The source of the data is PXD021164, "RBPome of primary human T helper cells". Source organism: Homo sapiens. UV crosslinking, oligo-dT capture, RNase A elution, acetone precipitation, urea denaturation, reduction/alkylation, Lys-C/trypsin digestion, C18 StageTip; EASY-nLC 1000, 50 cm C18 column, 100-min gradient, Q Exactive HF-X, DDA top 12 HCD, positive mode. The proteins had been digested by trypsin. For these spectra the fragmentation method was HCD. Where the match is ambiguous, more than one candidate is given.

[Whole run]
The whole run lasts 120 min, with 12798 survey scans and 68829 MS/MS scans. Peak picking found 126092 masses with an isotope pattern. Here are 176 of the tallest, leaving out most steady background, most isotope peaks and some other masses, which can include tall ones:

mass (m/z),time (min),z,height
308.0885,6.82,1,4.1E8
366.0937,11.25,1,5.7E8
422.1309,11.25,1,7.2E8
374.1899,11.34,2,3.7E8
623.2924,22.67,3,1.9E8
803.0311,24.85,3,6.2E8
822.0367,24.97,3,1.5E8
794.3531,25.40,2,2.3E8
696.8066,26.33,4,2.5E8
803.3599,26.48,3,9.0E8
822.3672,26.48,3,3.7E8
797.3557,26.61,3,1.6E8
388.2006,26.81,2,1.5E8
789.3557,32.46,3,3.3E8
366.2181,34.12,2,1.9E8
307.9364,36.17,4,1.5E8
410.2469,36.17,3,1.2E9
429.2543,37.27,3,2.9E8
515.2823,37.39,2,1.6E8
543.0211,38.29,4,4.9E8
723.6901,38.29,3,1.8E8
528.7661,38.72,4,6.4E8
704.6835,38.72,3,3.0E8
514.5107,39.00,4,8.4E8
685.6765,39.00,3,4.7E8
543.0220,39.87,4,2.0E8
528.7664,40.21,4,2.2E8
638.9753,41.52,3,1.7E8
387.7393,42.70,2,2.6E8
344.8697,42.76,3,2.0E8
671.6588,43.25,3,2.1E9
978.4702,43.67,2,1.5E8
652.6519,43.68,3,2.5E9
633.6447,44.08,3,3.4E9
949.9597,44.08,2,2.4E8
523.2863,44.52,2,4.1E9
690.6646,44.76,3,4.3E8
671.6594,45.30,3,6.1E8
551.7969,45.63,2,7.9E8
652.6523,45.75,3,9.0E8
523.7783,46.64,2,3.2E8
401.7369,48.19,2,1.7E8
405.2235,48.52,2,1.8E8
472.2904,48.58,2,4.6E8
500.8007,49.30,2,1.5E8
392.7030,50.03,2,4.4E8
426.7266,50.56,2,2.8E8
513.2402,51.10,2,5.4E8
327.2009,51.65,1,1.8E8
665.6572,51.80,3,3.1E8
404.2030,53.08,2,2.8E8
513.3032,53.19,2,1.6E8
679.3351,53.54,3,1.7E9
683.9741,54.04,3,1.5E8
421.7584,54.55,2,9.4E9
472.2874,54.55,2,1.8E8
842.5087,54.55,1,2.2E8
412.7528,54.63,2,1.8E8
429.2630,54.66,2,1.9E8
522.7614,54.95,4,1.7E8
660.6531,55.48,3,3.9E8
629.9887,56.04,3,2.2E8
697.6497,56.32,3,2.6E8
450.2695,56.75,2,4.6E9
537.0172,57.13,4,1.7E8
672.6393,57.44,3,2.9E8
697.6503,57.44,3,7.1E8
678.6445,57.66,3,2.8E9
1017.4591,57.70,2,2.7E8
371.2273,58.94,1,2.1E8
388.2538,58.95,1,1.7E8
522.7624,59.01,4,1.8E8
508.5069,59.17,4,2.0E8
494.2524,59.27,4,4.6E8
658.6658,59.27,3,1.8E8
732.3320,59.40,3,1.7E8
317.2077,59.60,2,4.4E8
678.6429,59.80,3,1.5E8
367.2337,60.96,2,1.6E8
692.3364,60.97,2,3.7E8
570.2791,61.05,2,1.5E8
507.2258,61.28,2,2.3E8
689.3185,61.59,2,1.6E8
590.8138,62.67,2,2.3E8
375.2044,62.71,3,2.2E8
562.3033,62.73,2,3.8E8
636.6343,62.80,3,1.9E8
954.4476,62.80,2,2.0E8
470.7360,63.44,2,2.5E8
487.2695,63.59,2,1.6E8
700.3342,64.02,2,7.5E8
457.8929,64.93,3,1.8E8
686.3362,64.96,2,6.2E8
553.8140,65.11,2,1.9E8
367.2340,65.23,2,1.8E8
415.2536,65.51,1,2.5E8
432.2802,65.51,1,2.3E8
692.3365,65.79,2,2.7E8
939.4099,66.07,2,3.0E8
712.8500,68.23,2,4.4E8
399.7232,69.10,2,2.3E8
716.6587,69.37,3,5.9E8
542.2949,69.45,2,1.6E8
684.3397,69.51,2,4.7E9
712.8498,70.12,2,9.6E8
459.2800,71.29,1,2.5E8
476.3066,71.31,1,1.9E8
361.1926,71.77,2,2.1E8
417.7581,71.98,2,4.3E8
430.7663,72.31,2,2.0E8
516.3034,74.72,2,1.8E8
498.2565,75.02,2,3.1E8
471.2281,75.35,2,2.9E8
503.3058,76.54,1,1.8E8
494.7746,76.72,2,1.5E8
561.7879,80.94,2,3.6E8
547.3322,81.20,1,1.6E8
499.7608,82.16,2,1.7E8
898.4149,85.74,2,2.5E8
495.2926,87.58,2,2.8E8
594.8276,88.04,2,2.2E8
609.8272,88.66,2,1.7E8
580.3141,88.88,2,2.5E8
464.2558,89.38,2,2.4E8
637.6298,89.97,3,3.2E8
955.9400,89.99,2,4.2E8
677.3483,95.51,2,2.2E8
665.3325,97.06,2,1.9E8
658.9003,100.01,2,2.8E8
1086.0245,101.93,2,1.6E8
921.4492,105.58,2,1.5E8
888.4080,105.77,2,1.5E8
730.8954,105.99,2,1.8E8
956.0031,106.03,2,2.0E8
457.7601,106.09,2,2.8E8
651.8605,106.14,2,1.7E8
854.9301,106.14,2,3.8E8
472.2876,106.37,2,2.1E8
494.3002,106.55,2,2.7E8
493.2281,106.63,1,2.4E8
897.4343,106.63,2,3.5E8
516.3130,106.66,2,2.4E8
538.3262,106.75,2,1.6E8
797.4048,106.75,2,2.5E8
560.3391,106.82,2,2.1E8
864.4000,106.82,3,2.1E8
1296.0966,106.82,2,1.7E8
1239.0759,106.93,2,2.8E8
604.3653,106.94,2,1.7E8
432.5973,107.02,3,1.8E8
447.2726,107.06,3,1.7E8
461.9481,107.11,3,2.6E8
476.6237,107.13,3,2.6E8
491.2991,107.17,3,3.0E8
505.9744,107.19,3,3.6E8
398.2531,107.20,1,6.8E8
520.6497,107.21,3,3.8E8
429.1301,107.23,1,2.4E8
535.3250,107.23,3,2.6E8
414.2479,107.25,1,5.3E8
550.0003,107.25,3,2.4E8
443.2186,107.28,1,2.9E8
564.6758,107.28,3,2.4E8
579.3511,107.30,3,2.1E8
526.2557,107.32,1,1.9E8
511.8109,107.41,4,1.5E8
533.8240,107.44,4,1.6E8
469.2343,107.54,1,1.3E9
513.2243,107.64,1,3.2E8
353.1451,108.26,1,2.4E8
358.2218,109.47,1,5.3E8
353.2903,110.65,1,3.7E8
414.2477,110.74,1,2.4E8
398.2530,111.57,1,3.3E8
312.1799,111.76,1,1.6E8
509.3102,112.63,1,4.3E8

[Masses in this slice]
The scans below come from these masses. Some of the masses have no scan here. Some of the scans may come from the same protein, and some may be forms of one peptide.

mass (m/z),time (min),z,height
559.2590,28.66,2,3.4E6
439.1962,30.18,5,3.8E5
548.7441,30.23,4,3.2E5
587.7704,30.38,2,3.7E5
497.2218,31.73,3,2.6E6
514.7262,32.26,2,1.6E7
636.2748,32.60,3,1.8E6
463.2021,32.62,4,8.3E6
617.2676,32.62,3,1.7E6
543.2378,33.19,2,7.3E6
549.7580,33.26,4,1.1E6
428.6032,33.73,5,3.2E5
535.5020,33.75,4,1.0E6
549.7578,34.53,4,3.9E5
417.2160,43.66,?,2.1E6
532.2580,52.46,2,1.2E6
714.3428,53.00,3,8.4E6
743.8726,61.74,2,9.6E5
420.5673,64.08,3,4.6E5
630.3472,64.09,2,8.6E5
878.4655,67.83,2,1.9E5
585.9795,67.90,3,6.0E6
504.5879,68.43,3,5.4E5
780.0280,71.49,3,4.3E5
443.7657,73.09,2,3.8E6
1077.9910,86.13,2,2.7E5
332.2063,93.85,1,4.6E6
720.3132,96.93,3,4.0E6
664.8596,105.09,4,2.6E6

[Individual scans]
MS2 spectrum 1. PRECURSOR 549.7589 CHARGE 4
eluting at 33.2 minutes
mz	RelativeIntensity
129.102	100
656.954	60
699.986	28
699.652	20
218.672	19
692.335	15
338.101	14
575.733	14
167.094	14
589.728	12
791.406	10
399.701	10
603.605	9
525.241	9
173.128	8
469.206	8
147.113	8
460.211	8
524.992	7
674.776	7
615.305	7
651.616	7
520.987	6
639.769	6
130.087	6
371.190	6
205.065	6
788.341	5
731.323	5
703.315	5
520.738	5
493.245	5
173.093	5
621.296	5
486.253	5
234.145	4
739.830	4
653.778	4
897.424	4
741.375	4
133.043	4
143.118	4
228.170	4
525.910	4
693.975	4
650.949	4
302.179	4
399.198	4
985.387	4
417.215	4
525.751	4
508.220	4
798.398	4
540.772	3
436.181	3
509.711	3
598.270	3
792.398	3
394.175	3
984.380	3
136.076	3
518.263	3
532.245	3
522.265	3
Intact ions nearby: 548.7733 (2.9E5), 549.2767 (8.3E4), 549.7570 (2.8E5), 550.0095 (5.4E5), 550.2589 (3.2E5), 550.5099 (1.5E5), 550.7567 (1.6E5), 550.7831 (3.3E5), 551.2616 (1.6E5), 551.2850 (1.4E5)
Annotation: 147.11 (y1 +K); 234.15 (y2 +S); 394.18 (y3 +C[Carbamidomethyl]); 508.22 (y4 +N); 621.30 (y5 +I); 692.34 (y6 +A); 791.41 (y7 +V); 493.25 (y8 2+ +H[Carbamidomethyl]); 603.61 (y15 3+); 656.95 (y16 3+ +C[Carbamidomethyl]); 699.65 (y17 3+ +K); 524.99 (y17 4+); 228.17 (b2 +VK); 703.32 (b11 2+); 469.21 (b11 3+); 525.91 (b13 3+ +VA); 129.10 (y1-H2O); 130.09 (y1-NH3); 133.04 (imm C(cam)); 136.08 (imm Y); 525.24 (y17 4+ M+1); 699.99 (y17 3+ M+1)
Likeliest peptide: VKC[Carbamidomethyl]YRC[Carbamidomethyl]GETGH[Carbamidomethyl]VAINC[Carbamidomethyl]SK - uncertain, 40%; VKC[Carbamidomethyl]YRC[Carbamidomethyl]GE[Carbamidomethyl]TGHVAINC[Carbamidomethyl]SK - outside chance, 20%; [Carbamidomethyl]-VKC[Carbamidomethyl]YRC[Carbamidomethyl]GETGHVAINC[Carbamidomethyl]SK - outside chance, 10%
These differ only in where the modification sits.
From: CCHC-type zinc finger nucleic acid binding protein (CNBP, P62633), if the peptide is right

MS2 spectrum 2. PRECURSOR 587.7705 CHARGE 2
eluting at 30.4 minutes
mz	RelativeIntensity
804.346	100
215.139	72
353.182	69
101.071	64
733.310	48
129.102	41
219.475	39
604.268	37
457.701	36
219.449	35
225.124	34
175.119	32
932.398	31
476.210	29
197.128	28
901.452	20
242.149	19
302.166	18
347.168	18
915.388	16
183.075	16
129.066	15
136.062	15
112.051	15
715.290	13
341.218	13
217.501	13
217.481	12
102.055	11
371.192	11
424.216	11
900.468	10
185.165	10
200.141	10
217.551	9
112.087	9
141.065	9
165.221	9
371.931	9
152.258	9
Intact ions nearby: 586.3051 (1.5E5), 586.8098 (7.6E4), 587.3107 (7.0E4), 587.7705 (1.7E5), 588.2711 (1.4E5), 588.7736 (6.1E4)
Annotation: 175.12 (y1 +R); 347.17 (y2 +D[Carbamidomethyl]); 476.21 (y3 +E); 604.27 (y4 +Q); 733.31 (y5 +E); 804.35 (y6 +A); 932.40 (y7 +Q); 371.19 (b3 +ELQ); 457.70 (y7-H2O 2+); 225.12 (b2-H2O); 353.18 (b3-H2O); 424.22 (b4-H2O); 102.06 (a1); 215.14 (a2); 242.15 (int LQ); 101.07 (imm Q); 112.09 (imm R-NH3)
Likeliest peptide: ELQAEQED[Carbamidomethyl]R - favoured, 70%
From: Vigilin (HDLBP, Q00341), if the peptide is right

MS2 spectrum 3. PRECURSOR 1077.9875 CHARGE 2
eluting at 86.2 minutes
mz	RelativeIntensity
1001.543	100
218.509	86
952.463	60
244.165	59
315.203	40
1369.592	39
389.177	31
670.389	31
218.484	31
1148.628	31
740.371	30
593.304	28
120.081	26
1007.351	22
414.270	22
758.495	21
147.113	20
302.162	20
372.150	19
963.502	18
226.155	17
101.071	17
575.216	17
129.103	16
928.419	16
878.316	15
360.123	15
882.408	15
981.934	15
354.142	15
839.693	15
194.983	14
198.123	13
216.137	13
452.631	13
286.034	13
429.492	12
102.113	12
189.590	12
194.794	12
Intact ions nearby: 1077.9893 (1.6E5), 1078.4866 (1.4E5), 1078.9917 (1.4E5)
Annotation: 147.11 (y1 +K); 244.17 (y2 +P); 315.20 (y3 +A); 414.27 (y4 +V); 670.39 (y7 +GAQ); 1001.54 (y10 +PSF); 1148.63 (y11 +F); 575.22 (b5); 878.32 (b8 +SSE); 1007.35 (b9 +E); 129.10 (y1-H2O); 226.16 (y2-H2O); 101.07 (a1); 198.12 (a2); 360.12 (int PDM[Oxidation]); 120.08 (imm F)
Likeliest peptide: [Carbamidomethyl]-APDM[Oxidation]SSSEEFPSFGAQVAPK - outside chance, 30%; APD[Carbamidomethyl]M[Oxidation]SSSEEFPSFGAQVAPK - outside chance, 5%
These differ only in where the modification sits.
From: Vigilin (HDLBP, Q00341), if the peptide is right

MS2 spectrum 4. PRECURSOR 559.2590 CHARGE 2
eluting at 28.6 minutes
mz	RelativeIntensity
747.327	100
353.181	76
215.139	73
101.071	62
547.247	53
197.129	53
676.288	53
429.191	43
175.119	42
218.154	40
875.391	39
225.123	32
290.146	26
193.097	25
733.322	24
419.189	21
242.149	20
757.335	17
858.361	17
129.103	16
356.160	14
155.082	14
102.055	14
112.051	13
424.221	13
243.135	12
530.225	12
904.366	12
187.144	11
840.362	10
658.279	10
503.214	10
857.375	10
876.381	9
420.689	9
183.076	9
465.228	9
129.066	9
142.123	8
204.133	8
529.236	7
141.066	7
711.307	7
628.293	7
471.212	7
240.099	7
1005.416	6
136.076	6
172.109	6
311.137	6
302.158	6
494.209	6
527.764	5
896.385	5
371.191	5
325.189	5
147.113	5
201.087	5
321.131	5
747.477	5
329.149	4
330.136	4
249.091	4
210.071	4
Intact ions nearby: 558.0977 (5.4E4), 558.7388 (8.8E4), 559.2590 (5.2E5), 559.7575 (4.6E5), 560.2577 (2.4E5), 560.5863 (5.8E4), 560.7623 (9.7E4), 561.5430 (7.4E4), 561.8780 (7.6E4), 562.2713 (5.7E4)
Annotation: 175.12 (y1 +R); 290.15 (y2 +D); 419.19 (y3 +E); 547.25 (y4 +Q); 676.29 (y5 +E); 747.33 (y6 +A); 875.39 (y7 +Q); 243.14 (b2 +EL); 371.19 (b3 +Q); 529.24 (y4-H2O); 530.23 (y4-NH3); 658.28 (y5-H2O); 330.14 (y5-NH3 2+); 857.38 (y7-H2O); 858.36 (y7-NH3); 429.19 (y7-H2O 2+); 225.12 (b2-H2O); 353.18 (b3-H2O); 424.22 (b4-H2O); 102.06 (a1); 215.14 (a2); 183.08 (int AE-H2O); 201.09 (int AE); 242.15 (int LQ); 101.07 (imm Q)
Likeliest peptide: ELQAEQEDR - secure, 99%
From: Vigilin (HDLBP, Q00341)
Looks chimeric with: ITM[Oxidation]EYSSSGK [z=2] - 147.11 (y1); 204.13 (y2); 465.23 (y5); 628.29 (y6); 757.34 (y7); 904.37 (y8); 1005.42 (y9)

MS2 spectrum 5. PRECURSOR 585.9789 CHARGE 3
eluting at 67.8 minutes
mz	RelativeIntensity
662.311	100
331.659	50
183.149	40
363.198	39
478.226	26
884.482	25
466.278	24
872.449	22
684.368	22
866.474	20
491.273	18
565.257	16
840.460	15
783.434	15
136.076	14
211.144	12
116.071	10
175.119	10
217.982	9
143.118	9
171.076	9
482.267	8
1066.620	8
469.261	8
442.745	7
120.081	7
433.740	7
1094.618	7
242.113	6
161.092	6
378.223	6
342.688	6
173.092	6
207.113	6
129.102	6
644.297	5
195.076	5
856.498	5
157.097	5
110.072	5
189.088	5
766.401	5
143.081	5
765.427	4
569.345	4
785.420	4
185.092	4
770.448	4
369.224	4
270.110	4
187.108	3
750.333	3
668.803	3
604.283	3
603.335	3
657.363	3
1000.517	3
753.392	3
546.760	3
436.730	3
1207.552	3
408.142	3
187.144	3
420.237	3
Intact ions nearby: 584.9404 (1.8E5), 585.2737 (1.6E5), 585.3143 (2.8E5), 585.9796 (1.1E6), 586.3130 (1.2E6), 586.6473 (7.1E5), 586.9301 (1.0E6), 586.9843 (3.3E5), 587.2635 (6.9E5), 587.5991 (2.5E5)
Annotation: 175.12 (y1 +R); 363.20 (y3 +ST); 478.23 (y4 +D); 565.26 (y5 +S); 662.31 (y6 +P); 331.66 (y6 2+); 872.45 (y8 +PI); 436.73 (y8 2+); 569.35 (b5); 684.37 (b6 +D); 342.69 (b6 2+); 783.43 (b7 +V); 884.48 (b8 +T); 442.75 (b8 2+); 491.27 (b9 2+ +P); 1094.62 (b10 +I); 644.30 (y6-H2O); 765.43 (b7-H2O); 766.40 (b7-NH3); 866.47 (b8-H2O); 433.74 (b8-H2O 2+); 482.27 (b9-H2O 2+); 143.12 (a2); 1066.62 (a10); 157.10 (int PS-CO); 183.15 (int PI-CO); 185.09 (int PS); 211.14 (int PI)
Likeliest peptide: IGRIEDVTPIPSDSTR - secure, 99%
From: Small ribosomal subunit protein uS11 (RPS14, P62263)
Looks chimeric with: STAYEDYYYHPPPR [z=3] - 189.09 (b2); 369.22 (y3); 466.28 (y4); 603.34 (y5); 1207.55 (y9)

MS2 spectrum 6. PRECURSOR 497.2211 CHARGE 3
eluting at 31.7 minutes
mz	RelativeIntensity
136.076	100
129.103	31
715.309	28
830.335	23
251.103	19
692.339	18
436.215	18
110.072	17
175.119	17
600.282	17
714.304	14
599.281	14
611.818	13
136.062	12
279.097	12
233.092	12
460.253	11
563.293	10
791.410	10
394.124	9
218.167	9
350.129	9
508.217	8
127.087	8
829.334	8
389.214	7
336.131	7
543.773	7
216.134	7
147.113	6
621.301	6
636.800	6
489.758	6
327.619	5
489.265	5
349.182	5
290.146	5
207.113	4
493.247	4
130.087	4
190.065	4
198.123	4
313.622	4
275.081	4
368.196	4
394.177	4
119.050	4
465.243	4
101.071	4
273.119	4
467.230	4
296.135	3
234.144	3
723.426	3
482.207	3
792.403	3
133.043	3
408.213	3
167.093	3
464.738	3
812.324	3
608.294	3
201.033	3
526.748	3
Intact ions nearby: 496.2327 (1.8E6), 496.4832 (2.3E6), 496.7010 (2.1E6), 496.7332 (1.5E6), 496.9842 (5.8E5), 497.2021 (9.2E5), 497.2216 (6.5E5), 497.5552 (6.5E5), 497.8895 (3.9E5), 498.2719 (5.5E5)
Annotation: 147.11 (y1 +K); 234.14 (y2 +S); 394.18 (y3 +C[Carbamidomethyl]); 508.22 (y4 +N); 621.30 (y5 +I); 692.34 (y6 +A); 791.41 (y7 +V); 464.74 (y8 2+ +H); 493.25 (y9 2+ +G); 543.77 (y10 2+ +T); 608.29 (y11 2+ +E); 636.80 (y12 2+ +G); 275.08 (b2 +[Carbamidomethyl]-C[Carbamidomethyl]G); 350.13 (b6 2+); 129.10 (y1-H2O); 130.09 (y1-NH3); 216.13 (y2-H2O); 599.28 (y11-H2O 2+); 190.07 (a1); 296.14 (int TGH); 110.07 (imm H); 133.04 (imm C(cam))
Likeliest peptide: [Carbamidomethyl]-C[Carbamidomethyl]GETGHVAINC[Carbamidomethyl]SK - probable, 85%
From: CCHC-type zinc finger nucleic acid binding protein (CNBP, P62633)

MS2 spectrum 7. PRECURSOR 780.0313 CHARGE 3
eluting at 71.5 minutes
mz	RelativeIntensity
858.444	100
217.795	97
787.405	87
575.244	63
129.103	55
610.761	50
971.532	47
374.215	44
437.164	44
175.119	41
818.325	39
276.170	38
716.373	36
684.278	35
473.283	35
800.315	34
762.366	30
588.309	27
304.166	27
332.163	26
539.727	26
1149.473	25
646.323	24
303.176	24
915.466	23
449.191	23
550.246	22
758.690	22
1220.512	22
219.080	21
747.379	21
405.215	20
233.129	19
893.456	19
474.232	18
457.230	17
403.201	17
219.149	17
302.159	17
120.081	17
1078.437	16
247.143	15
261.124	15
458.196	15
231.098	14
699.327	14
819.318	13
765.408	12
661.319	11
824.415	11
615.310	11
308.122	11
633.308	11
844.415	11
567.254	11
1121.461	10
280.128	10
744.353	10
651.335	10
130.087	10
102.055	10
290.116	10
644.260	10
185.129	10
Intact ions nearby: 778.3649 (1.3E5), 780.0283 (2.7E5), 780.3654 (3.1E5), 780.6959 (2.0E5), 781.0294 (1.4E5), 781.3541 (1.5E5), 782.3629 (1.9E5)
Annotation: 175.12 (y1 +R); 303.18 (y2 +Q); 374.22 (y3 +A); 473.28 (y4 +V); 588.31 (y5 +D); 716.37 (y6 +Q); 787.41 (y7 +A); 858.44 (y8 +A); 971.53 (y9 +L); 458.20 (b4); 644.26 (b5 +E[Carbamidomethyl]); 818.33 (b7 +SS); 1078.44 (b9 +PY); 539.73 (b9 2+); 1149.47 (b10 +A); 575.24 (b10 2+); 1220.51 (b11 +A); 610.76 (b11 2+); 684.28 (b12 2+ +M[Oxidation]); 800.32 (b7-H2O); 449.19 (b8-H2O 2+); 758.69 (parent-CH4SO 3+); 185.13 (int LA); 219.08 (int AM[Oxidation]); 233.13 (int PY-CO); 261.12 (int PY); 290.12 (int AAM[Oxidation]); 332.16 (int PYA); 403.20 (int AAM[Oxidation]L)
Likeliest peptide: ADRDE[Carbamidomethyl]SSPYAAM[Oxidation]LAAQDVAQR - outside chance, 25%; ADRD[Carbamidomethyl]ESSPYAAM[Oxidation]LAAQDVAQR - outside chance, 20%; AD[Carbamidomethyl]RDESSPYAAM[Oxidation]LAAQDVAQR - outside chance, 20%; [Carbamidomethyl]-ADRDESSPYAAM[Oxidation]LAAQDVAQR - outside chance, 10%
These differ only in where the modification sits.
From: Small ribosomal subunit protein uS11 (RPS14, P62263), if the peptide is right

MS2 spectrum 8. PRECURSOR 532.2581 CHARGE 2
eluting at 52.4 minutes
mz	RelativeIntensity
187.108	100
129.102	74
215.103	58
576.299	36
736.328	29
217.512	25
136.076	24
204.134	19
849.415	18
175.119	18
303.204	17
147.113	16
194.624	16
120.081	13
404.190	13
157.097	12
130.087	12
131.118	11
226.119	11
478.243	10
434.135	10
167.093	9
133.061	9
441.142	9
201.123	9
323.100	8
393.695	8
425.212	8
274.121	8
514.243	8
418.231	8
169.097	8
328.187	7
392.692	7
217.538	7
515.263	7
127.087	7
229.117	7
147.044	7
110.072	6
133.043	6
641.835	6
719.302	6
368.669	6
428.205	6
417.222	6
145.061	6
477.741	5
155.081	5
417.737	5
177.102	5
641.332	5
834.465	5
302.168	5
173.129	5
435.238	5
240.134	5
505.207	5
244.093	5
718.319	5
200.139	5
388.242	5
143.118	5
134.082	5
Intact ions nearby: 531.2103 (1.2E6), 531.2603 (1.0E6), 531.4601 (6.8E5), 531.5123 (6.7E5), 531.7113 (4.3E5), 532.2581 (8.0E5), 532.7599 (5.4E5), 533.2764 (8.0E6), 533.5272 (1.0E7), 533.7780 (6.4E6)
Annotation: 147.11 (y1 +K); 204.13 (y2 +G); 303.20 (y3 +V); 418.23 (y4 +D); 576.30 (y6 +GT); 736.33 (y7 +C[Carbamidomethyl]); 368.67 (y7 2+); 849.42 (y8 +L); 425.21 (y8 2+); 215.10 (b2 +DV); 328.19 (b3 +L); 129.10 (y1-H2O); 130.09 (y1-NH3); 718.32 (y7-H2O); 719.30 (y7-NH3); 187.11 (a2); 157.10 (int VG); 274.12 (int LC[Carbamidomethyl]); 434.14 (int C[Carbamidomethyl]GTD); 133.04 (imm C(cam))
Likeliest peptide: DVLC[Carbamidomethyl]GTDVGK - secure, 99%
From: Transcriptional repressor NF-X1 (NFX1, Q12986)

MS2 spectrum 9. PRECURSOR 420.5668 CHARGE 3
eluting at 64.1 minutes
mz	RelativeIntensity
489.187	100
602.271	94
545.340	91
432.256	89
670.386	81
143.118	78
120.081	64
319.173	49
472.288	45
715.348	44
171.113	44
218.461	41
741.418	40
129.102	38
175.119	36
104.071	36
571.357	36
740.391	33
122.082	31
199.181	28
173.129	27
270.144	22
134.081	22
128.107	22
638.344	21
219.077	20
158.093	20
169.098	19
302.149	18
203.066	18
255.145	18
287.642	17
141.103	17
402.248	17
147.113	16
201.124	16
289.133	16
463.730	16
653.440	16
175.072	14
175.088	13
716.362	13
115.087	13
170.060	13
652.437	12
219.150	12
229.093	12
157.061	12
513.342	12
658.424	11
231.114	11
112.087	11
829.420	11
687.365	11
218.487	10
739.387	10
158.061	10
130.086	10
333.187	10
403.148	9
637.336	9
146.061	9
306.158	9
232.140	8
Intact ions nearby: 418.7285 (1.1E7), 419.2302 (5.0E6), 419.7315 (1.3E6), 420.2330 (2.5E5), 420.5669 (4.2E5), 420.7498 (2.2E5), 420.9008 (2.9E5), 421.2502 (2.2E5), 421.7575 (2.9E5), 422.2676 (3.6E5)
Annotation: 175.12 (y1 +R); 232.14 (y2 +G); 319.17 (y3 +S); 432.26 (y4 +I); 545.34 (y5 +I); 658.42 (y6 +I); 489.19 (b3 +[Carbamidomethyl]-RC[Carbamidomethyl]D); 602.27 (b4 +I); 715.35 (b5 +I); 158.09 (y1-NH3); 302.15 (y3-NH3); 687.37 (a5); 112.09 (imm R-NH3)
Likeliest peptide: [Carbamidomethyl]-RC[Carbamidomethyl]DIIIISGR - uncertain, 55%; RC[Carbamidomethyl]D[Carbamidomethyl]IIIISGR - outside chance, 20%
These differ only in where the modification sits.
From: Vigilin (HDLBP, Q00341), if the peptide is right

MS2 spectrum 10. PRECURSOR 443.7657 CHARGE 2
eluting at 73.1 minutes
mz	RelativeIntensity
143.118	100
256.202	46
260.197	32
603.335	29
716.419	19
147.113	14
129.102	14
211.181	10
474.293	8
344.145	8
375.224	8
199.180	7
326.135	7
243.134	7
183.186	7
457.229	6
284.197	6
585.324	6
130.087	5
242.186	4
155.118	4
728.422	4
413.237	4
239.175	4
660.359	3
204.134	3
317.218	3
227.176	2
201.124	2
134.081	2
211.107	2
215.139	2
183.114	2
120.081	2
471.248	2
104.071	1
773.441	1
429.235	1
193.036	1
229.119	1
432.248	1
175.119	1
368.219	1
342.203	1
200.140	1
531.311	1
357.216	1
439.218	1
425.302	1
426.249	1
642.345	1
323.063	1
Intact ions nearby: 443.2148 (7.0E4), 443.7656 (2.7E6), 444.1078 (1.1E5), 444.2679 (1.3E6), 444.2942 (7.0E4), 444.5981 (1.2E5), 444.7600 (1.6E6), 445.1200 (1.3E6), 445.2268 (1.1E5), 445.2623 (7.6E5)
Annotation: 147.11 (y1 +K); 260.20 (y2 +I); 375.22 (y3 +D); 474.29 (y4 +V); 531.31 (y5 +G); 660.36 (y6 +E); 773.44 (y7 +I); 227.18 (b2 +LI); 413.24 (b4 +EG); 129.10 (y1-H2O); 130.09 (y1-NH3); 242.19 (y2-H2O); 357.22 (y3-H2O); 642.35 (y6-H2O); 199.18 (a2)
Likeliest peptide: LIEGVDIK - secure, 99%
From: Dynein regulatory complex protein 11 (IQCA1, Q86XH1)

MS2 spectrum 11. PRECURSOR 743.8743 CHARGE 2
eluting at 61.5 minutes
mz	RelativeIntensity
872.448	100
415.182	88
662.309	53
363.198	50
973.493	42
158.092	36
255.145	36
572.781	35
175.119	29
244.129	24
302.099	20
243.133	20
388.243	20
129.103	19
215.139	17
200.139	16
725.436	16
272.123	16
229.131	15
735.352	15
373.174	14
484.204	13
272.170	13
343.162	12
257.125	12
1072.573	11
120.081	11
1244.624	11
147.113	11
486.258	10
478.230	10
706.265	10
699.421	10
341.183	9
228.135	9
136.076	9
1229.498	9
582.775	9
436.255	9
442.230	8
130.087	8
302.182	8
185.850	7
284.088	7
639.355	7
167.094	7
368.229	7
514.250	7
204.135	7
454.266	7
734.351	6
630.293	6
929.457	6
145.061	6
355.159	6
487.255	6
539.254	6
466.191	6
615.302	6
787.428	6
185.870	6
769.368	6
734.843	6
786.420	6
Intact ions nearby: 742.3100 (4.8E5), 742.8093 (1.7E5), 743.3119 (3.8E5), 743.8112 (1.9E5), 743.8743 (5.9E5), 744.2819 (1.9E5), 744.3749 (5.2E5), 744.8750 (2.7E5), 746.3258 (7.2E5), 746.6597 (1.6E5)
Relative to scan 5, this peptide measures about 269.18 Da lighter. The peaks in common include scan 5's y1, y3, y4, y6 and y8. Moved by the same mass: that scan's b6 to 415.18 (b3 here), b7 to 514.25 (b4 here), b8 to 615.30 (b5 here).
Annotation: 175.12 (y1 +R); 363.20 (y3 +ST); 478.23 (y4 +D); 662.31 (y6 +PS); 872.45 (y8 +PI); 973.49 (y9 +T); 487.26 (y9 2+); 1072.57 (y10 +V); 1244.62 (y11 +D[Carbamidomethyl]); 243.13 (b2 +IE); 415.18 (b3 +D[Carbamidomethyl]); 514.25 (b4 +V); 615.30 (b5 +T); 158.09 (y1-NH3); 215.14 (a2); 486.26 (a4); 735.35 (parent-NH3 2+); 244.13 (int D[Carbamidomethyl]V-CO); 272.12 (int D[Carbamidomethyl]V); 284.09 (int ED[Carbamidomethyl]-H2O); 302.10 (int ED[Carbamidomethyl]); 355.16 (int D[Carbamidomethyl]VT-H2O); 373.17 (int D[Carbamidomethyl]VT)
Likeliest peptide: IED[Carbamidomethyl]VTPIPSDSTR - probable, 90%
From: Small ribosomal subunit protein uS11 (RPS14, P62263)

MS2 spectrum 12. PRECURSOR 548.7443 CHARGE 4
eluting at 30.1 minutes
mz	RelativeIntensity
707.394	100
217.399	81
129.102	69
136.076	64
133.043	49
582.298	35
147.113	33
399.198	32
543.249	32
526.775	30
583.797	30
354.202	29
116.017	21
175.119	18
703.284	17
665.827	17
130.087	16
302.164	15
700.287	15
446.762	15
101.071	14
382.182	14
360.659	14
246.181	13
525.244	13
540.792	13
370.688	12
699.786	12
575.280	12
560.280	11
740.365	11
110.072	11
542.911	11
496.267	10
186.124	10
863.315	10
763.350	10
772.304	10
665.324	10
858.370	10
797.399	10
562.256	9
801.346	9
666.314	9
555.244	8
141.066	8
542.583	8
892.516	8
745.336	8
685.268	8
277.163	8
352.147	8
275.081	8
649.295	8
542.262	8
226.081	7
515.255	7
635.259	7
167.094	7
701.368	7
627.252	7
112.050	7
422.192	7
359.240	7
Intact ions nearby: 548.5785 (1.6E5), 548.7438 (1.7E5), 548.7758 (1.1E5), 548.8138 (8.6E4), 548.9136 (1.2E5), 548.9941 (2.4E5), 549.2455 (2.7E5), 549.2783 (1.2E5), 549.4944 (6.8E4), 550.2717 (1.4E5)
Annotation: 175.12 (y1 +R); 359.24 (y3 +LA); 277.16 (y4 2+ +H[Carbamidomethyl]); 707.39 (y6 +PG); 354.20 (y6 2+); 892.52 (y8 +GK); 446.76 (y8 2+); 526.78 (y9 2+ +C[Carbamidomethyl]); 583.80 (y10 2+ +N); 665.32 (y11 2+ +Y); 745.34 (y12 2+ +C[Carbamidomethyl]); 543.25 (b4); 703.28 (b5 +C[Carbamidomethyl]); 352.15 (b5 2+); 863.32 (b6 +C[Carbamidomethyl]); 575.28 (y10-NH3 2+); 525.24 (b4-H2O); 685.27 (b5-H2O); 515.26 (a4); 101.07 (imm Q); 110.07 (imm H); 133.04 (imm C(cam)); 136.08 (imm Y)
Likeliest peptide: EREQC[Carbamidomethyl]C[Carbamidomethyl]YNC[Carbamidomethyl]GKPGH[Carbamidomethyl]LAR - favoured, 70%
From: CCHC-type zinc finger nucleic acid binding protein (CNBP, P62633), if the peptide is right

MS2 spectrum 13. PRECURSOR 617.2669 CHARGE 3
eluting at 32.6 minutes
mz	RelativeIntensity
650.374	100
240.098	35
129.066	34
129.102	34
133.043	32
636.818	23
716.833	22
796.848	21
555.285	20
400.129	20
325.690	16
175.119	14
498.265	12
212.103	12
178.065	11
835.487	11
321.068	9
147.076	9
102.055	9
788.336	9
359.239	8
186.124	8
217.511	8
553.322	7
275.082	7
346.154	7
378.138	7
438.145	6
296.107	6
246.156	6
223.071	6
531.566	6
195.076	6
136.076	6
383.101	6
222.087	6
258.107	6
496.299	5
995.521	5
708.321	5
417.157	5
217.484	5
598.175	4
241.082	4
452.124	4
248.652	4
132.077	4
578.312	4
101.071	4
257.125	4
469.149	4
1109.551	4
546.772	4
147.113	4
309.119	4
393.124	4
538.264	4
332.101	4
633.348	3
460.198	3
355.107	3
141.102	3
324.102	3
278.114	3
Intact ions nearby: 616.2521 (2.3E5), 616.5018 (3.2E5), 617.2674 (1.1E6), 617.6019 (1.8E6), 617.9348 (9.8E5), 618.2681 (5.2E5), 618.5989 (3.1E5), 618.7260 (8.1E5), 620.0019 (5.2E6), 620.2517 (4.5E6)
Annotation: 175.12 (y1 +R); 246.16 (y2 +A); 359.24 (y3 +L); 496.30 (y4 +H); 248.65 (y4 2+); 553.32 (y5 +G); 650.37 (y6 +P); 325.69 (y6 2+); 835.49 (y8 +GK); 995.52 (y9 +C[Carbamidomethyl]); 498.27 (y9 2+); 555.29 (y10 2+ +N); 636.82 (y11 2+ +Y); 716.83 (y12 2+ +C[Carbamidomethyl]); 796.85 (y13 2+ +C[Carbamidomethyl]); 531.57 (y13 3+); 258.11 (b2 +EQ); 633.35 (y6-NH3); 546.77 (y10-NH3 2+); 708.32 (y12-NH3 2+); 788.34 (y13-NH3 2+); 240.10 (b2-H2O); 241.08 (b2-NH3); 400.13 (b3-H2O); 102.06 (a1); 186.12 (int GK); 275.08 (int NC[Carbamidomethyl]); 278.11 (int YN); 296.11 (int C[Carbamidomethyl]Y-CO); 321.07 (int C[Carbamidomethyl]C[Carbamidomethyl]); 324.10 (int C[Carbamidomethyl]Y); 332.10 (int NC[Carbamidomethyl]G); 346.15 (int C[Carbamidomethyl]GK); 438.15 (int C[Carbamidomethyl]YN); 460.20 (int NC[Carbamidomethyl]GK); 598.18 (int C[Carbamidomethyl]C[Carbamidomethyl]YN); 101.07 (imm Q); 133.04 (imm C(cam)); 136.08 (imm Y)
Likeliest peptide: EQC[Carbamidomethyl]C[Carbamidomethyl]YNC[Carbamidomethyl]GKPGHLAR - secure, 99%
From: CCHC-type zinc finger nucleic acid binding protein (CNBP, P62633)

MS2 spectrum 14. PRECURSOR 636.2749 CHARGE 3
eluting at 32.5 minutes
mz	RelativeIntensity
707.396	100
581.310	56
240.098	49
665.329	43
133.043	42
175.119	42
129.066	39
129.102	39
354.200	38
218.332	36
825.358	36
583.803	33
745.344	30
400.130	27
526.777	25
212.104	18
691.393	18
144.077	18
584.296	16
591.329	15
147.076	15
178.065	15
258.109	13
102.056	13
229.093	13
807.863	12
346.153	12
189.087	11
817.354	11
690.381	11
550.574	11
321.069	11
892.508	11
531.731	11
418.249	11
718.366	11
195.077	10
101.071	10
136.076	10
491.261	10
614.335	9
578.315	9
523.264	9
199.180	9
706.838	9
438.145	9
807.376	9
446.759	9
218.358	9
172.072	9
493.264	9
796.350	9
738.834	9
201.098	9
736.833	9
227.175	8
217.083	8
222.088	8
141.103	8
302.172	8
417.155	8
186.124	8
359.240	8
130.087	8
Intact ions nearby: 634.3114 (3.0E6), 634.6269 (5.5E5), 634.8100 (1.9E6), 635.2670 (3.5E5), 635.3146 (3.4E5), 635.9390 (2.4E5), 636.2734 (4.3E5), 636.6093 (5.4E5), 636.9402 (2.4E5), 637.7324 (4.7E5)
Relative to scan 13, this peptide measures about 57.02 Da heavier. The peaks in common include scan 13's b2, y1 and y3. Moved by the same mass, divided by the ion's charge: scan 13's y6 to 707.40, y6 2+ to 354.20, y8 to 892.51, y9 2+ to 526.78, y11 2+ to 665.33.
Annotation: 175.12 (y1 +R); 359.24 (y3 +LA); 707.40 (y6 +PGH[Carbamidomethyl]); 354.20 (y6 2+); 418.25 (y7 2+ +K); 892.51 (y8 +G); 446.76 (y8 2+); 526.78 (y9 2+ +C[Carbamidomethyl]); 665.33 (y11 2+ +YN); 745.34 (y12 2+ +C[Carbamidomethyl]); 825.36 (y13 2+ +C[Carbamidomethyl]); 550.57 (y13 3+); 258.11 (b2 +EQ); 736.83 (y12-NH3 2+); 240.10 (b2-H2O); 400.13 (b3-H2O); 102.06 (a1); 186.12 (int GK); 321.07 (int C[Carbamidomethyl]C[Carbamidomethyl]); 346.15 (int C[Carbamidomethyl]GK); 438.15 (int C[Carbamidomethyl]YN); 101.07 (imm Q); 133.04 (imm C(cam)); 136.08 (imm Y)
Likeliest peptide: EQC[Carbamidomethyl]C[Carbamidomethyl]YNC[Carbamidomethyl]GKPGH[Carbamidomethyl]LAR - favoured, 70%
From: CCHC-type zinc finger nucleic acid binding protein (CNBP, P62633), if the peptide is right

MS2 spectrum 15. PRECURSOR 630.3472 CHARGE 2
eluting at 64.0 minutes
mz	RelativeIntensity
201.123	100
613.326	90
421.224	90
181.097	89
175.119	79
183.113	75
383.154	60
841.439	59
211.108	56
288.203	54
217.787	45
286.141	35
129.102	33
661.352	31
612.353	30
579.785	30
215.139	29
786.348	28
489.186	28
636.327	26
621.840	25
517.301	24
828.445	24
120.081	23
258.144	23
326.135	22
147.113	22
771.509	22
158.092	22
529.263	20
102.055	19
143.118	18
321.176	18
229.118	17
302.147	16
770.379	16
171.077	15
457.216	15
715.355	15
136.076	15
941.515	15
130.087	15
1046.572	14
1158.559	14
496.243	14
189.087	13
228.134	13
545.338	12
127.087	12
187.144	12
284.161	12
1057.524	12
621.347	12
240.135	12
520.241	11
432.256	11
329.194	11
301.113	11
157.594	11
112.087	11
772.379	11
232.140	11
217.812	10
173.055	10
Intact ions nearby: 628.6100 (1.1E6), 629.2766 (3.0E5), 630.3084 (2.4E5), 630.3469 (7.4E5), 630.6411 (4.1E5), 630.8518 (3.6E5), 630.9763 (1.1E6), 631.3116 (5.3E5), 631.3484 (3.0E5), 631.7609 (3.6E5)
Annotation: 175.12 (y1 +R); 232.14 (y2 +G); 432.26 (y4 +IS); 545.34 (y5 +I); 771.51 (y7 +II); 1046.57 (y9 +C[Carbamidomethyl]D); 489.19 (b3 +[Carbamidomethyl]-RC[Carbamidomethyl]D); 715.36 (b5 +II); 828.45 (b6 +I); 941.52 (b7 +I); 158.09 (y1-NH3); 302.15 (y3-NH3); 621.35 (parent-H2O 2+); 621.84 (parent-NH3 2+); 112.09 (imm R-NH3)
Likeliest peptide: [Carbamidomethyl]-RC[Carbamidomethyl]DIIIISGR - favoured, 75%; RC[Carbamidomethyl]D[Carbamidomethyl]IIIISGR - outside chance, 5%
These differ only in where the modification sits.
From: Vigilin (HDLBP, Q00341)

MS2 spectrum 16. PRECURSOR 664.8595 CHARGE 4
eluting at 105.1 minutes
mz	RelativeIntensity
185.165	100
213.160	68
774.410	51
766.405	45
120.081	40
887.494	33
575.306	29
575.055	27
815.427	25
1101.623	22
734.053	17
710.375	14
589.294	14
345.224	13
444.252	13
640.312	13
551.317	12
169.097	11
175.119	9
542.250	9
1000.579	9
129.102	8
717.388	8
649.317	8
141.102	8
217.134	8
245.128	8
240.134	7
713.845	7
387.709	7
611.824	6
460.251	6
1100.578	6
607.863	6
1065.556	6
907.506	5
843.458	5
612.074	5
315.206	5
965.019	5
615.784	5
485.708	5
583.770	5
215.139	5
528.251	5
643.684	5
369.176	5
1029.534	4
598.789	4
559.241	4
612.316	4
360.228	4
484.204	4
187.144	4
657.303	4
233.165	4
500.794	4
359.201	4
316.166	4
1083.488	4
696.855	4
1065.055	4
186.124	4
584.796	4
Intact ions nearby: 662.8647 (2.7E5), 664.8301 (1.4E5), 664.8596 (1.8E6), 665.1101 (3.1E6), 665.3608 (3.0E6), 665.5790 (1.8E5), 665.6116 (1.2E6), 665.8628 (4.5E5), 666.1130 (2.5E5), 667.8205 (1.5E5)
Annotation: 175.12 (y1 +R); 345.22 (y3 +AV); 460.25 (y4 +D); 589.29 (y5 +E); 717.39 (y6 +K); 359.20 (y6 2+); 774.41 (y7 +G); 387.71 (y7 2+); 887.49 (y8 +I); 444.25 (y8 2+); 1000.58 (y9 +I); 500.79 (y9 2+); 1101.62 (y10 +T); 551.32 (y10 2+); 607.86 (y11 2+ +I); 843.46 (y15 2+); 907.51 (y16 2+ +K); 965.02 (y17 2+ +D); 643.68 (y17 3+); 1029.53 (y18 2+ +E); 1065.06 (y19 2+ +A); 710.38 (y19 3+); 1100.58 (y20 2+ +A); 734.05 (y20 3+); 766.41 (y21 3+ +P); 575.06 (y21 4+); 815.43 (y22 3+ +F); 611.82 (y22 4+); 213.16 (b2 +VI); 360.23 (b3 +F); 185.17 (a2); 141.10 (int PA-CO); 169.10 (int PA); 186.12 (int GK); 187.14 (int IT-CO); 215.14 (int IT); 217.13 (int FP-CO); 240.13 (int PAA); 245.13 (int FP); 316.17 (int FPA); 369.18 (int PAAE); 484.20 (int PAAED); 120.08 (imm F); 575.31 (y21 4+ M+1); 612.07 (y22 4+ M+1); 1065.56 (y19 2+ M+1)
Likeliest peptide: VIFPAAEDKDQDLITIIGKEDAVR - secure, 99%
From: Vigilin (HDLBP, Q00341)

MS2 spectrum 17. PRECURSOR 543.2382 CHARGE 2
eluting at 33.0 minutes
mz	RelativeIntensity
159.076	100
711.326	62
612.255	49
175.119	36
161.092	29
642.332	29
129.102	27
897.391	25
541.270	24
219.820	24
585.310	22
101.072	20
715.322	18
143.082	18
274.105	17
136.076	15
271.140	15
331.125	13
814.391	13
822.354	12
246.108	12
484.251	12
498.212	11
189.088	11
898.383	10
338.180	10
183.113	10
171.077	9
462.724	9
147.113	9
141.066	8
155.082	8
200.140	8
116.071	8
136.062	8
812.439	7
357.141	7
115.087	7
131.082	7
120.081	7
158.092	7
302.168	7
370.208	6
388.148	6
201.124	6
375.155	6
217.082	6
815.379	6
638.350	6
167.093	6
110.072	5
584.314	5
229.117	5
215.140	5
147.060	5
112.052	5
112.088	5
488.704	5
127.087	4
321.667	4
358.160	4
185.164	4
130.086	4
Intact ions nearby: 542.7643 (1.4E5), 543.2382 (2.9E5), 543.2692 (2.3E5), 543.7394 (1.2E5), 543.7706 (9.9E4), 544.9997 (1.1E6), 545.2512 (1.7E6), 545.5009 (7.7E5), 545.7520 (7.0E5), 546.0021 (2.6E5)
Annotation: 175.12 (y1 +R); 338.18 (y2 +Y); 498.21 (y3 +C[Carbamidomethyl]); 612.26 (y4 +N); 711.33 (y5 +V); 159.08 (b1 +[Carbamidomethyl]-T); 246.11 (b2 +S); 375.16 (b3 +E); 158.09 (y1-NH3); 822.35 (y6-H2O); 357.14 (b3-H2O); 131.08 (a1); 112.09 (imm R-NH3); 136.08 (imm Y)
Likeliest peptide: [Carbamidomethyl]-TSEVNC[Carbamidomethyl]YR - outside chance, 35%; TSE[Carbamidomethyl]VNC[Carbamidomethyl]YR - outside chance, 35%
These differ only in where the modification sits.
From: CCHC-type zinc finger nucleic acid binding protein (CNBP, P62633), if the peptide is right

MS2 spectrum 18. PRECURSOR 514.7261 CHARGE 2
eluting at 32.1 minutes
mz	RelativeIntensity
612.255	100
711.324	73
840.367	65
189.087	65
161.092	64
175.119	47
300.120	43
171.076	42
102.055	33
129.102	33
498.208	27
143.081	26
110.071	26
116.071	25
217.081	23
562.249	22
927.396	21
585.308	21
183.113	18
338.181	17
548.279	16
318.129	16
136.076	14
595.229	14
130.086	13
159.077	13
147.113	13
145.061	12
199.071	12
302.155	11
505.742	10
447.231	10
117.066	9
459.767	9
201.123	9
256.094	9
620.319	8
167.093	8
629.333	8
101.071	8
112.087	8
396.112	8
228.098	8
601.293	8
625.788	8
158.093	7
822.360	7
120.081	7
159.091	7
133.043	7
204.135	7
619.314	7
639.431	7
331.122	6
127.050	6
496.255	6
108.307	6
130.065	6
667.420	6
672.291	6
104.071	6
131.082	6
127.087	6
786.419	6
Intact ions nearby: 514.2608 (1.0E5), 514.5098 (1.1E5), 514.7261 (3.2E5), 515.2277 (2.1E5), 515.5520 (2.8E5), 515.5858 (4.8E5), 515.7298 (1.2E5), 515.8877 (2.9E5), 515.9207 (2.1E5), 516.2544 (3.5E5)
Annotation: 175.12 (y1 +R); 338.18 (y2 +Y); 498.21 (y3 +C[Carbamidomethyl]); 612.26 (y4 +N); 711.32 (y5 +V); 840.37 (y6 +E); 927.40 (y7 +S); 189.09 (b2 +TS); 318.13 (b3 +E); 158.09 (y1-NH3); 595.23 (y4-NH3); 822.36 (y6-H2O); 171.08 (b2-H2O); 300.12 (b3-H2O); 161.09 (a2); 199.07 (int SE-H2O); 217.08 (int SE); 102.06 (imm E); 112.09 (imm R-NH3); 133.04 (imm C(cam)); 136.08 (imm Y)
Likeliest peptide: TSEVNC[Carbamidomethyl]YR - secure, 99%
From: CCHC-type zinc finger nucleic acid binding protein (CNBP, P62633)

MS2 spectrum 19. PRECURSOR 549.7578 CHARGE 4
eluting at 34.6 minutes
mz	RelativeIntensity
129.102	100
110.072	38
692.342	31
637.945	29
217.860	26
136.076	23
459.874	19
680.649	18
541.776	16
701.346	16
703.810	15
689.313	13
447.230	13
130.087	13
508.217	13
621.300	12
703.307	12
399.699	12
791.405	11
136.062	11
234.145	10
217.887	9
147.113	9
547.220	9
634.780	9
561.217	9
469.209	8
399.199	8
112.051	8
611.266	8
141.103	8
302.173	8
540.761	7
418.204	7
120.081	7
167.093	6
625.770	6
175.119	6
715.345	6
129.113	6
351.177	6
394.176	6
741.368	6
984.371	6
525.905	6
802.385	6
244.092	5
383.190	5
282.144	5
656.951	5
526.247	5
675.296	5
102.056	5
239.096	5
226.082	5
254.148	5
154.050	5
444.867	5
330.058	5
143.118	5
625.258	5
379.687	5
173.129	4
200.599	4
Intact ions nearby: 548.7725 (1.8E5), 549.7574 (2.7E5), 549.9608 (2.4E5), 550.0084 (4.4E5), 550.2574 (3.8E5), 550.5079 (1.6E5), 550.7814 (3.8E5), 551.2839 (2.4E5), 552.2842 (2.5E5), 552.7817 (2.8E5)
Relative to scan 6, the neutral mass is about 706.36 Da heavier. Shared peaks include scan 6's y1, y2, y3, y4, y5, y6 and y7. Shifted by that mass, divided by the ion's charge: scan 6's b6 2+ to 703.31 (b11 2+ here).
Annotation: 147.11 (y1 +K); 234.15 (y2 +S); 394.18 (y3 +C[Carbamidomethyl]); 508.22 (y4 +N); 621.30 (y5 +I); 692.34 (y6 +A); 791.41 (y7 +V); 637.95 (y16 3+); 680.65 (y17 3+ +K); 634.78 (b10 2+); 703.31 (b11 2+ +H); 469.21 (b11 3+); 525.91 (b13 3+ +VA); 130.09 (y1-NH3); 625.77 (b10-H2O 2+); 129.10 (a1); 102.06 (imm E); 110.07 (imm H); 129.11 (imm R); 136.08 (imm Y); 703.81 (b11 2+ M+1)
Likeliest peptide: [Carbamidomethyl]-VKC[Carbamidomethyl]YRC[Carbamidomethyl]GETGHVAINC[Carbamidomethyl]SK - uncertain, 50%; VKC[Carbamidomethyl]YRC[Carbamidomethyl]GE[Carbamidomethyl]TGHVAINC[Carbamidomethyl]SK - outside chance, 20%; VKC[Carbamidomethyl]YRC[Carbamidomethyl]GETGH[Carbamidomethyl]VAINC[Carbamidomethyl]SK - outside chance, 10%
These differ only in where the modification sits.
From: CCHC-type zinc finger nucleic acid binding protein (CNBP, P62633), if the peptide is right

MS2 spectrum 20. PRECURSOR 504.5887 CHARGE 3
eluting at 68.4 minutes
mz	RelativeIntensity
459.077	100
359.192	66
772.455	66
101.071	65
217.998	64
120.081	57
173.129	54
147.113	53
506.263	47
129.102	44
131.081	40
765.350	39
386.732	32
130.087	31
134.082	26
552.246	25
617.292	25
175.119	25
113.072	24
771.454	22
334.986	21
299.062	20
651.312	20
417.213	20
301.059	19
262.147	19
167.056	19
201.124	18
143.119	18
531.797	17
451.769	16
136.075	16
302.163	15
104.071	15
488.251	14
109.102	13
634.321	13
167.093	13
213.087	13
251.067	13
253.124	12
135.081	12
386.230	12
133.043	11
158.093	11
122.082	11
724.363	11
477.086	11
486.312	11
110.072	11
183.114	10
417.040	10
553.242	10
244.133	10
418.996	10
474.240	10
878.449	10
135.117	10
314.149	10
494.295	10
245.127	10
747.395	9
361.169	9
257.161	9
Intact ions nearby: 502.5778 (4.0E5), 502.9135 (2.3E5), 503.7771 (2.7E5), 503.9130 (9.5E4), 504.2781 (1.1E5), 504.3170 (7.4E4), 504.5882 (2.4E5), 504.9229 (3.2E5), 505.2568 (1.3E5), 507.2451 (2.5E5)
Annotation: 147.11 (y1 +K); 359.19 (y3 +PD); 506.26 (y4 +F); 634.32 (y5 +Q); 747.40 (y6 +I); 552.25 (b4); 651.31 (b5 +V); 765.35 (b6 +N); 878.45 (b7 +I); 129.10 (y1-H2O); 130.09 (y1-NH3); 244.13 (y2-H2O); 488.25 (y4-H2O); 617.29 (y5-NH3); 101.07 (imm Q); 110.07 (imm H); 120.08 (imm F)
Likeliest peptide: LEH[Carbamidomethyl]DVNIQFPDK - outside chance, 35%; [Carbamidomethyl]-LEHDVNIQFPDK - outside chance, 15%; LE[Carbamidomethyl]HDVNIQFPDK - outside chance, 10%; LEHD[Carbamidomethyl]VNIQFPDK - outside chance, 10%
These differ only in where the modification sits.
From: Vigilin (HDLBP, Q00341), if the peptide is right

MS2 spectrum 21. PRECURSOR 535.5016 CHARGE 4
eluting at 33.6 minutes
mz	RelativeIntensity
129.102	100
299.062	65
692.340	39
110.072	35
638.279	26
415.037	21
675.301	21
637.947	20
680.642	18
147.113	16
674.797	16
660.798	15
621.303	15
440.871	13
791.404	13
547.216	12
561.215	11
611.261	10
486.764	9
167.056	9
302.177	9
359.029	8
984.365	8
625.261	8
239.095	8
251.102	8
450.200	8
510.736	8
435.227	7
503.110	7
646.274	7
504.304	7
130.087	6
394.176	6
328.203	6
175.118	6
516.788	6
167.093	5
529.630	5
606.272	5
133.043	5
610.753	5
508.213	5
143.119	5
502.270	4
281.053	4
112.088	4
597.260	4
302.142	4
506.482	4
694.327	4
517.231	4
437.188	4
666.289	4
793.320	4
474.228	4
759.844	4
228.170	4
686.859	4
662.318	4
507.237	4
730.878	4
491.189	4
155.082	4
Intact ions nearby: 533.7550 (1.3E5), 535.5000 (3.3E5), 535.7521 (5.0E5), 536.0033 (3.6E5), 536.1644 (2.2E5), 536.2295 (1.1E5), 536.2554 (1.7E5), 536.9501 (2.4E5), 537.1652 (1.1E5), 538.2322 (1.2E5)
Relative to scan 6, this peptide measures about 649.34 Da heavier. The peaks in common include scan 6's y1, y3, y4, y5, y6 and y7. Shifted by that mass, divided by the ion's charge: that scan's b6 2+ to 674.80 (b11 2+ here).
Annotation: 147.11 (y1 +K); 394.18 (y3 +C[Carbamidomethyl]S); 508.21 (y4 +N); 621.30 (y5 +I); 692.34 (y6 +A); 791.40 (y7 +V); 637.95 (y16 3+); 680.64 (y17 3+ +K); 510.74 (y17 4+); 228.17 (b2 +VK); 606.27 (b10 2+); 674.80 (b11 2+ +H); 450.20 (b11 3+); 759.84 (b13 2+ +VA); 129.10 (y1-H2O); 130.09 (y1-NH3); 491.19 (y4-NH3); 675.30 (y6-NH3); 597.26 (b10-H2O 2+); 666.29 (b11-NH3 2+); 110.07 (imm H); 112.09 (imm R-NH3); 133.04 (imm C(cam)); 638.28 (y16 3+ M+1)
Likeliest peptide: VKC[Carbamidomethyl]YRC[Carbamidomethyl]GETGHVAINC[Carbamidomethyl]SK - secure, 99%
From: CCHC-type zinc finger nucleic acid binding protein (CNBP, P62633)

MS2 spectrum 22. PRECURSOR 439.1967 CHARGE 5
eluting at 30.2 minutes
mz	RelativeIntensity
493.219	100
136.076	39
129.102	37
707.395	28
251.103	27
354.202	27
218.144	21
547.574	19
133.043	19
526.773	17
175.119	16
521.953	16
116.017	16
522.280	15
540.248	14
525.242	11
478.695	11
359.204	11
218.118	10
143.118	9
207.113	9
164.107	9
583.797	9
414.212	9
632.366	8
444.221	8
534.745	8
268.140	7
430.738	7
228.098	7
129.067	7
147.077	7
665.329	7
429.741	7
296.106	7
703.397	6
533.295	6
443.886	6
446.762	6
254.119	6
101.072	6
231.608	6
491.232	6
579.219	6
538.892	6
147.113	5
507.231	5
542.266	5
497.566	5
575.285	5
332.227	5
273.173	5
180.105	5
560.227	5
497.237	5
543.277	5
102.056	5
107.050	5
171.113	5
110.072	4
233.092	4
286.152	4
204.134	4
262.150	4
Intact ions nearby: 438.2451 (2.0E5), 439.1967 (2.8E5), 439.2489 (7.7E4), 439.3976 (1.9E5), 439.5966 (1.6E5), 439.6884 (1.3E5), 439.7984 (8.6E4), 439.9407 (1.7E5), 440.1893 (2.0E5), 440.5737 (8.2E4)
Annotation: 175.12 (y1 +R); 707.40 (y6); 354.20 (y6 2+); 446.76 (y8 2+ +GK); 526.77 (y9 2+ +C[Carbamidomethyl]); 583.80 (y10 2+ +N); 665.33 (y11 2+ +Y); 443.89 (y11 3+); 497.24 (y12 3+ +C[Carbamidomethyl]); 286.15 (b2 +ER); 575.29 (y10-NH3 2+); 268.14 (b2-H2O); 525.24 (b4-H2O); 102.06 (a1); 414.21 (int REQ); 101.07 (imm Q); 110.07 (imm H); 133.04 (imm C(cam)); 136.08 (imm Y); 444.22 (y11 3+ M+1)
Likeliest peptide: EREQC[Carbamidomethyl]C[Carbamidomethyl]YNC[Carbamidomethyl]GKPGH[Carbamidomethyl]LAR - favoured, 70%
From: CCHC-type zinc finger nucleic acid binding protein (CNBP, P62633), if the peptide is right

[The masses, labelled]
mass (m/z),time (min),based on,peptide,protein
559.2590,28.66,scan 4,ELQAEQEDR,HDLBP
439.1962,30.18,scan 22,EREQC[Carbamidomethyl]C[Carbamidomethyl]YNC[Carbamidomethyl]GKPGH[Carbamidomethyl]LAR (uncertain),"CNBP, if the peptide is right"
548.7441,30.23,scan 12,EREQC[Carbamidomethyl]C[Carbamidomethyl]YNC[Carbamidomethyl]GKPGH[Carbamidomethyl]LAR (uncertain),"CNBP, if the peptide is right"
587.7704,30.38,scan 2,ELQAEQED[Carbamidomethyl]R (uncertain),"HDLBP, if the peptide is right"
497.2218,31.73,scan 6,[Carbamidomethyl]-C[Carbamidomethyl]GETGHVAINC[Carbamidomethyl]SK,CNBP
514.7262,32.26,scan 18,TSEVNC[Carbamidomethyl]YR,CNBP
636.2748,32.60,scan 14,EQC[Carbamidomethyl]C[Carbamidomethyl]YNC[Carbamidomethyl]GKPGH[Carbamidomethyl]LAR (uncertain),"CNBP, if the peptide is right"
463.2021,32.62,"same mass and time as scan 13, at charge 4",EQC[Carbamidomethyl]C[Carbamidomethyl]YNC[Carbamidomethyl]GKPGHLAR,CNBP
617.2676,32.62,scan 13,EQC[Carbamidomethyl]C[Carbamidomethyl]YNC[Carbamidomethyl]GKPGHLAR,CNBP
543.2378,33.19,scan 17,[Carbamidomethyl]-TSEVNC[Carbamidomethyl]YR (only a guess),"CNBP, if the peptide is right"
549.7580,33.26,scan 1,VKC[Carbamidomethyl]YRC[Carbamidomethyl]GETGH[Carbamidomethyl]VAINC[Carbamidomethyl]SK (only a guess),"CNBP, if the peptide is right"
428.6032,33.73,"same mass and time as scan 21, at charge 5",VKC[Carbamidomethyl]YRC[Carbamidomethyl]GETGHVAINC[Carbamidomethyl]SK,CNBP
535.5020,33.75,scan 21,VKC[Carbamidomethyl]YRC[Carbamidomethyl]GETGHVAINC[Carbamidomethyl]SK,CNBP
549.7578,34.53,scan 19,[Carbamidomethyl]-VKC[Carbamidomethyl]YRC[Carbamidomethyl]GETGHVAINC[Carbamidomethyl]SK (uncertain),"CNBP, if the peptide is right"
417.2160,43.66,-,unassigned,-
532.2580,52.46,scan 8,DVLC[Carbamidomethyl]GTDVGK,NFX1
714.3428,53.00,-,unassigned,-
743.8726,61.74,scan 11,IED[Carbamidomethyl]VTPIPSDSTR,RPS14
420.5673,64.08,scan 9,[Carbamidomethyl]-RC[Carbamidomethyl]DIIIISGR (uncertain),"HDLBP, if the peptide is right"
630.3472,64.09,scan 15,[Carbamidomethyl]-RC[Carbamidomethyl]DIIIISGR (site uncertain),HDLBP
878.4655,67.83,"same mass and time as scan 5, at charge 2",IGRIEDVTPIPSDSTR,RPS14
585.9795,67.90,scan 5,IGRIEDVTPIPSDSTR,RPS14
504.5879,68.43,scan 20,LEH[Carbamidomethyl]DVNIQFPDK (only a guess),"HDLBP, if the peptide is right"
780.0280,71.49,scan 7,ADRDE[Carbamidomethyl]SSPYAAM[Oxidation]LAAQDVAQR (only a guess),"RPS14, if the peptide is right"
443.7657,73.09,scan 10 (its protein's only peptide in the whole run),LIEGVDIK,IQCA1 (rests on one peptide)
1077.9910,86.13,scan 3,[Carbamidomethyl]-APDM[Oxidation]SSSEEFPSFGAQVAPK (only a guess),"HDLBP, if the peptide is right"
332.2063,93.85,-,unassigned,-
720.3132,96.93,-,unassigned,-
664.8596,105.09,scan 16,VIFPAAEDKDQDLITIIGKEDAVR,HDLBP

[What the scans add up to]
- Scans 4, 15 and 16: 3 peptides of Vigilin (HDLBP, Q00341). These scans cover residues 761-784, 947-956 and 1040-1048 of its 1268 residues. Scans 2, 3, 9 and 20 may belong here too.
- Scans 5 and 11: 2 peptides of Small ribosomal subunit protein uS11 (RPS14, P62263). These scans cover residues 126-141 of its 151 residues. Scan 7 may belong here too.
- Scans 6, 13, 18 and 21: 4 peptides of CCHC-type zinc finger nucleic acid binding protein (CNBP, P62633). These scans cover residues 95-109 and 135-160 of its 177 residues. Scans 1, 12, 14, 17, 19 and 22 may belong here too.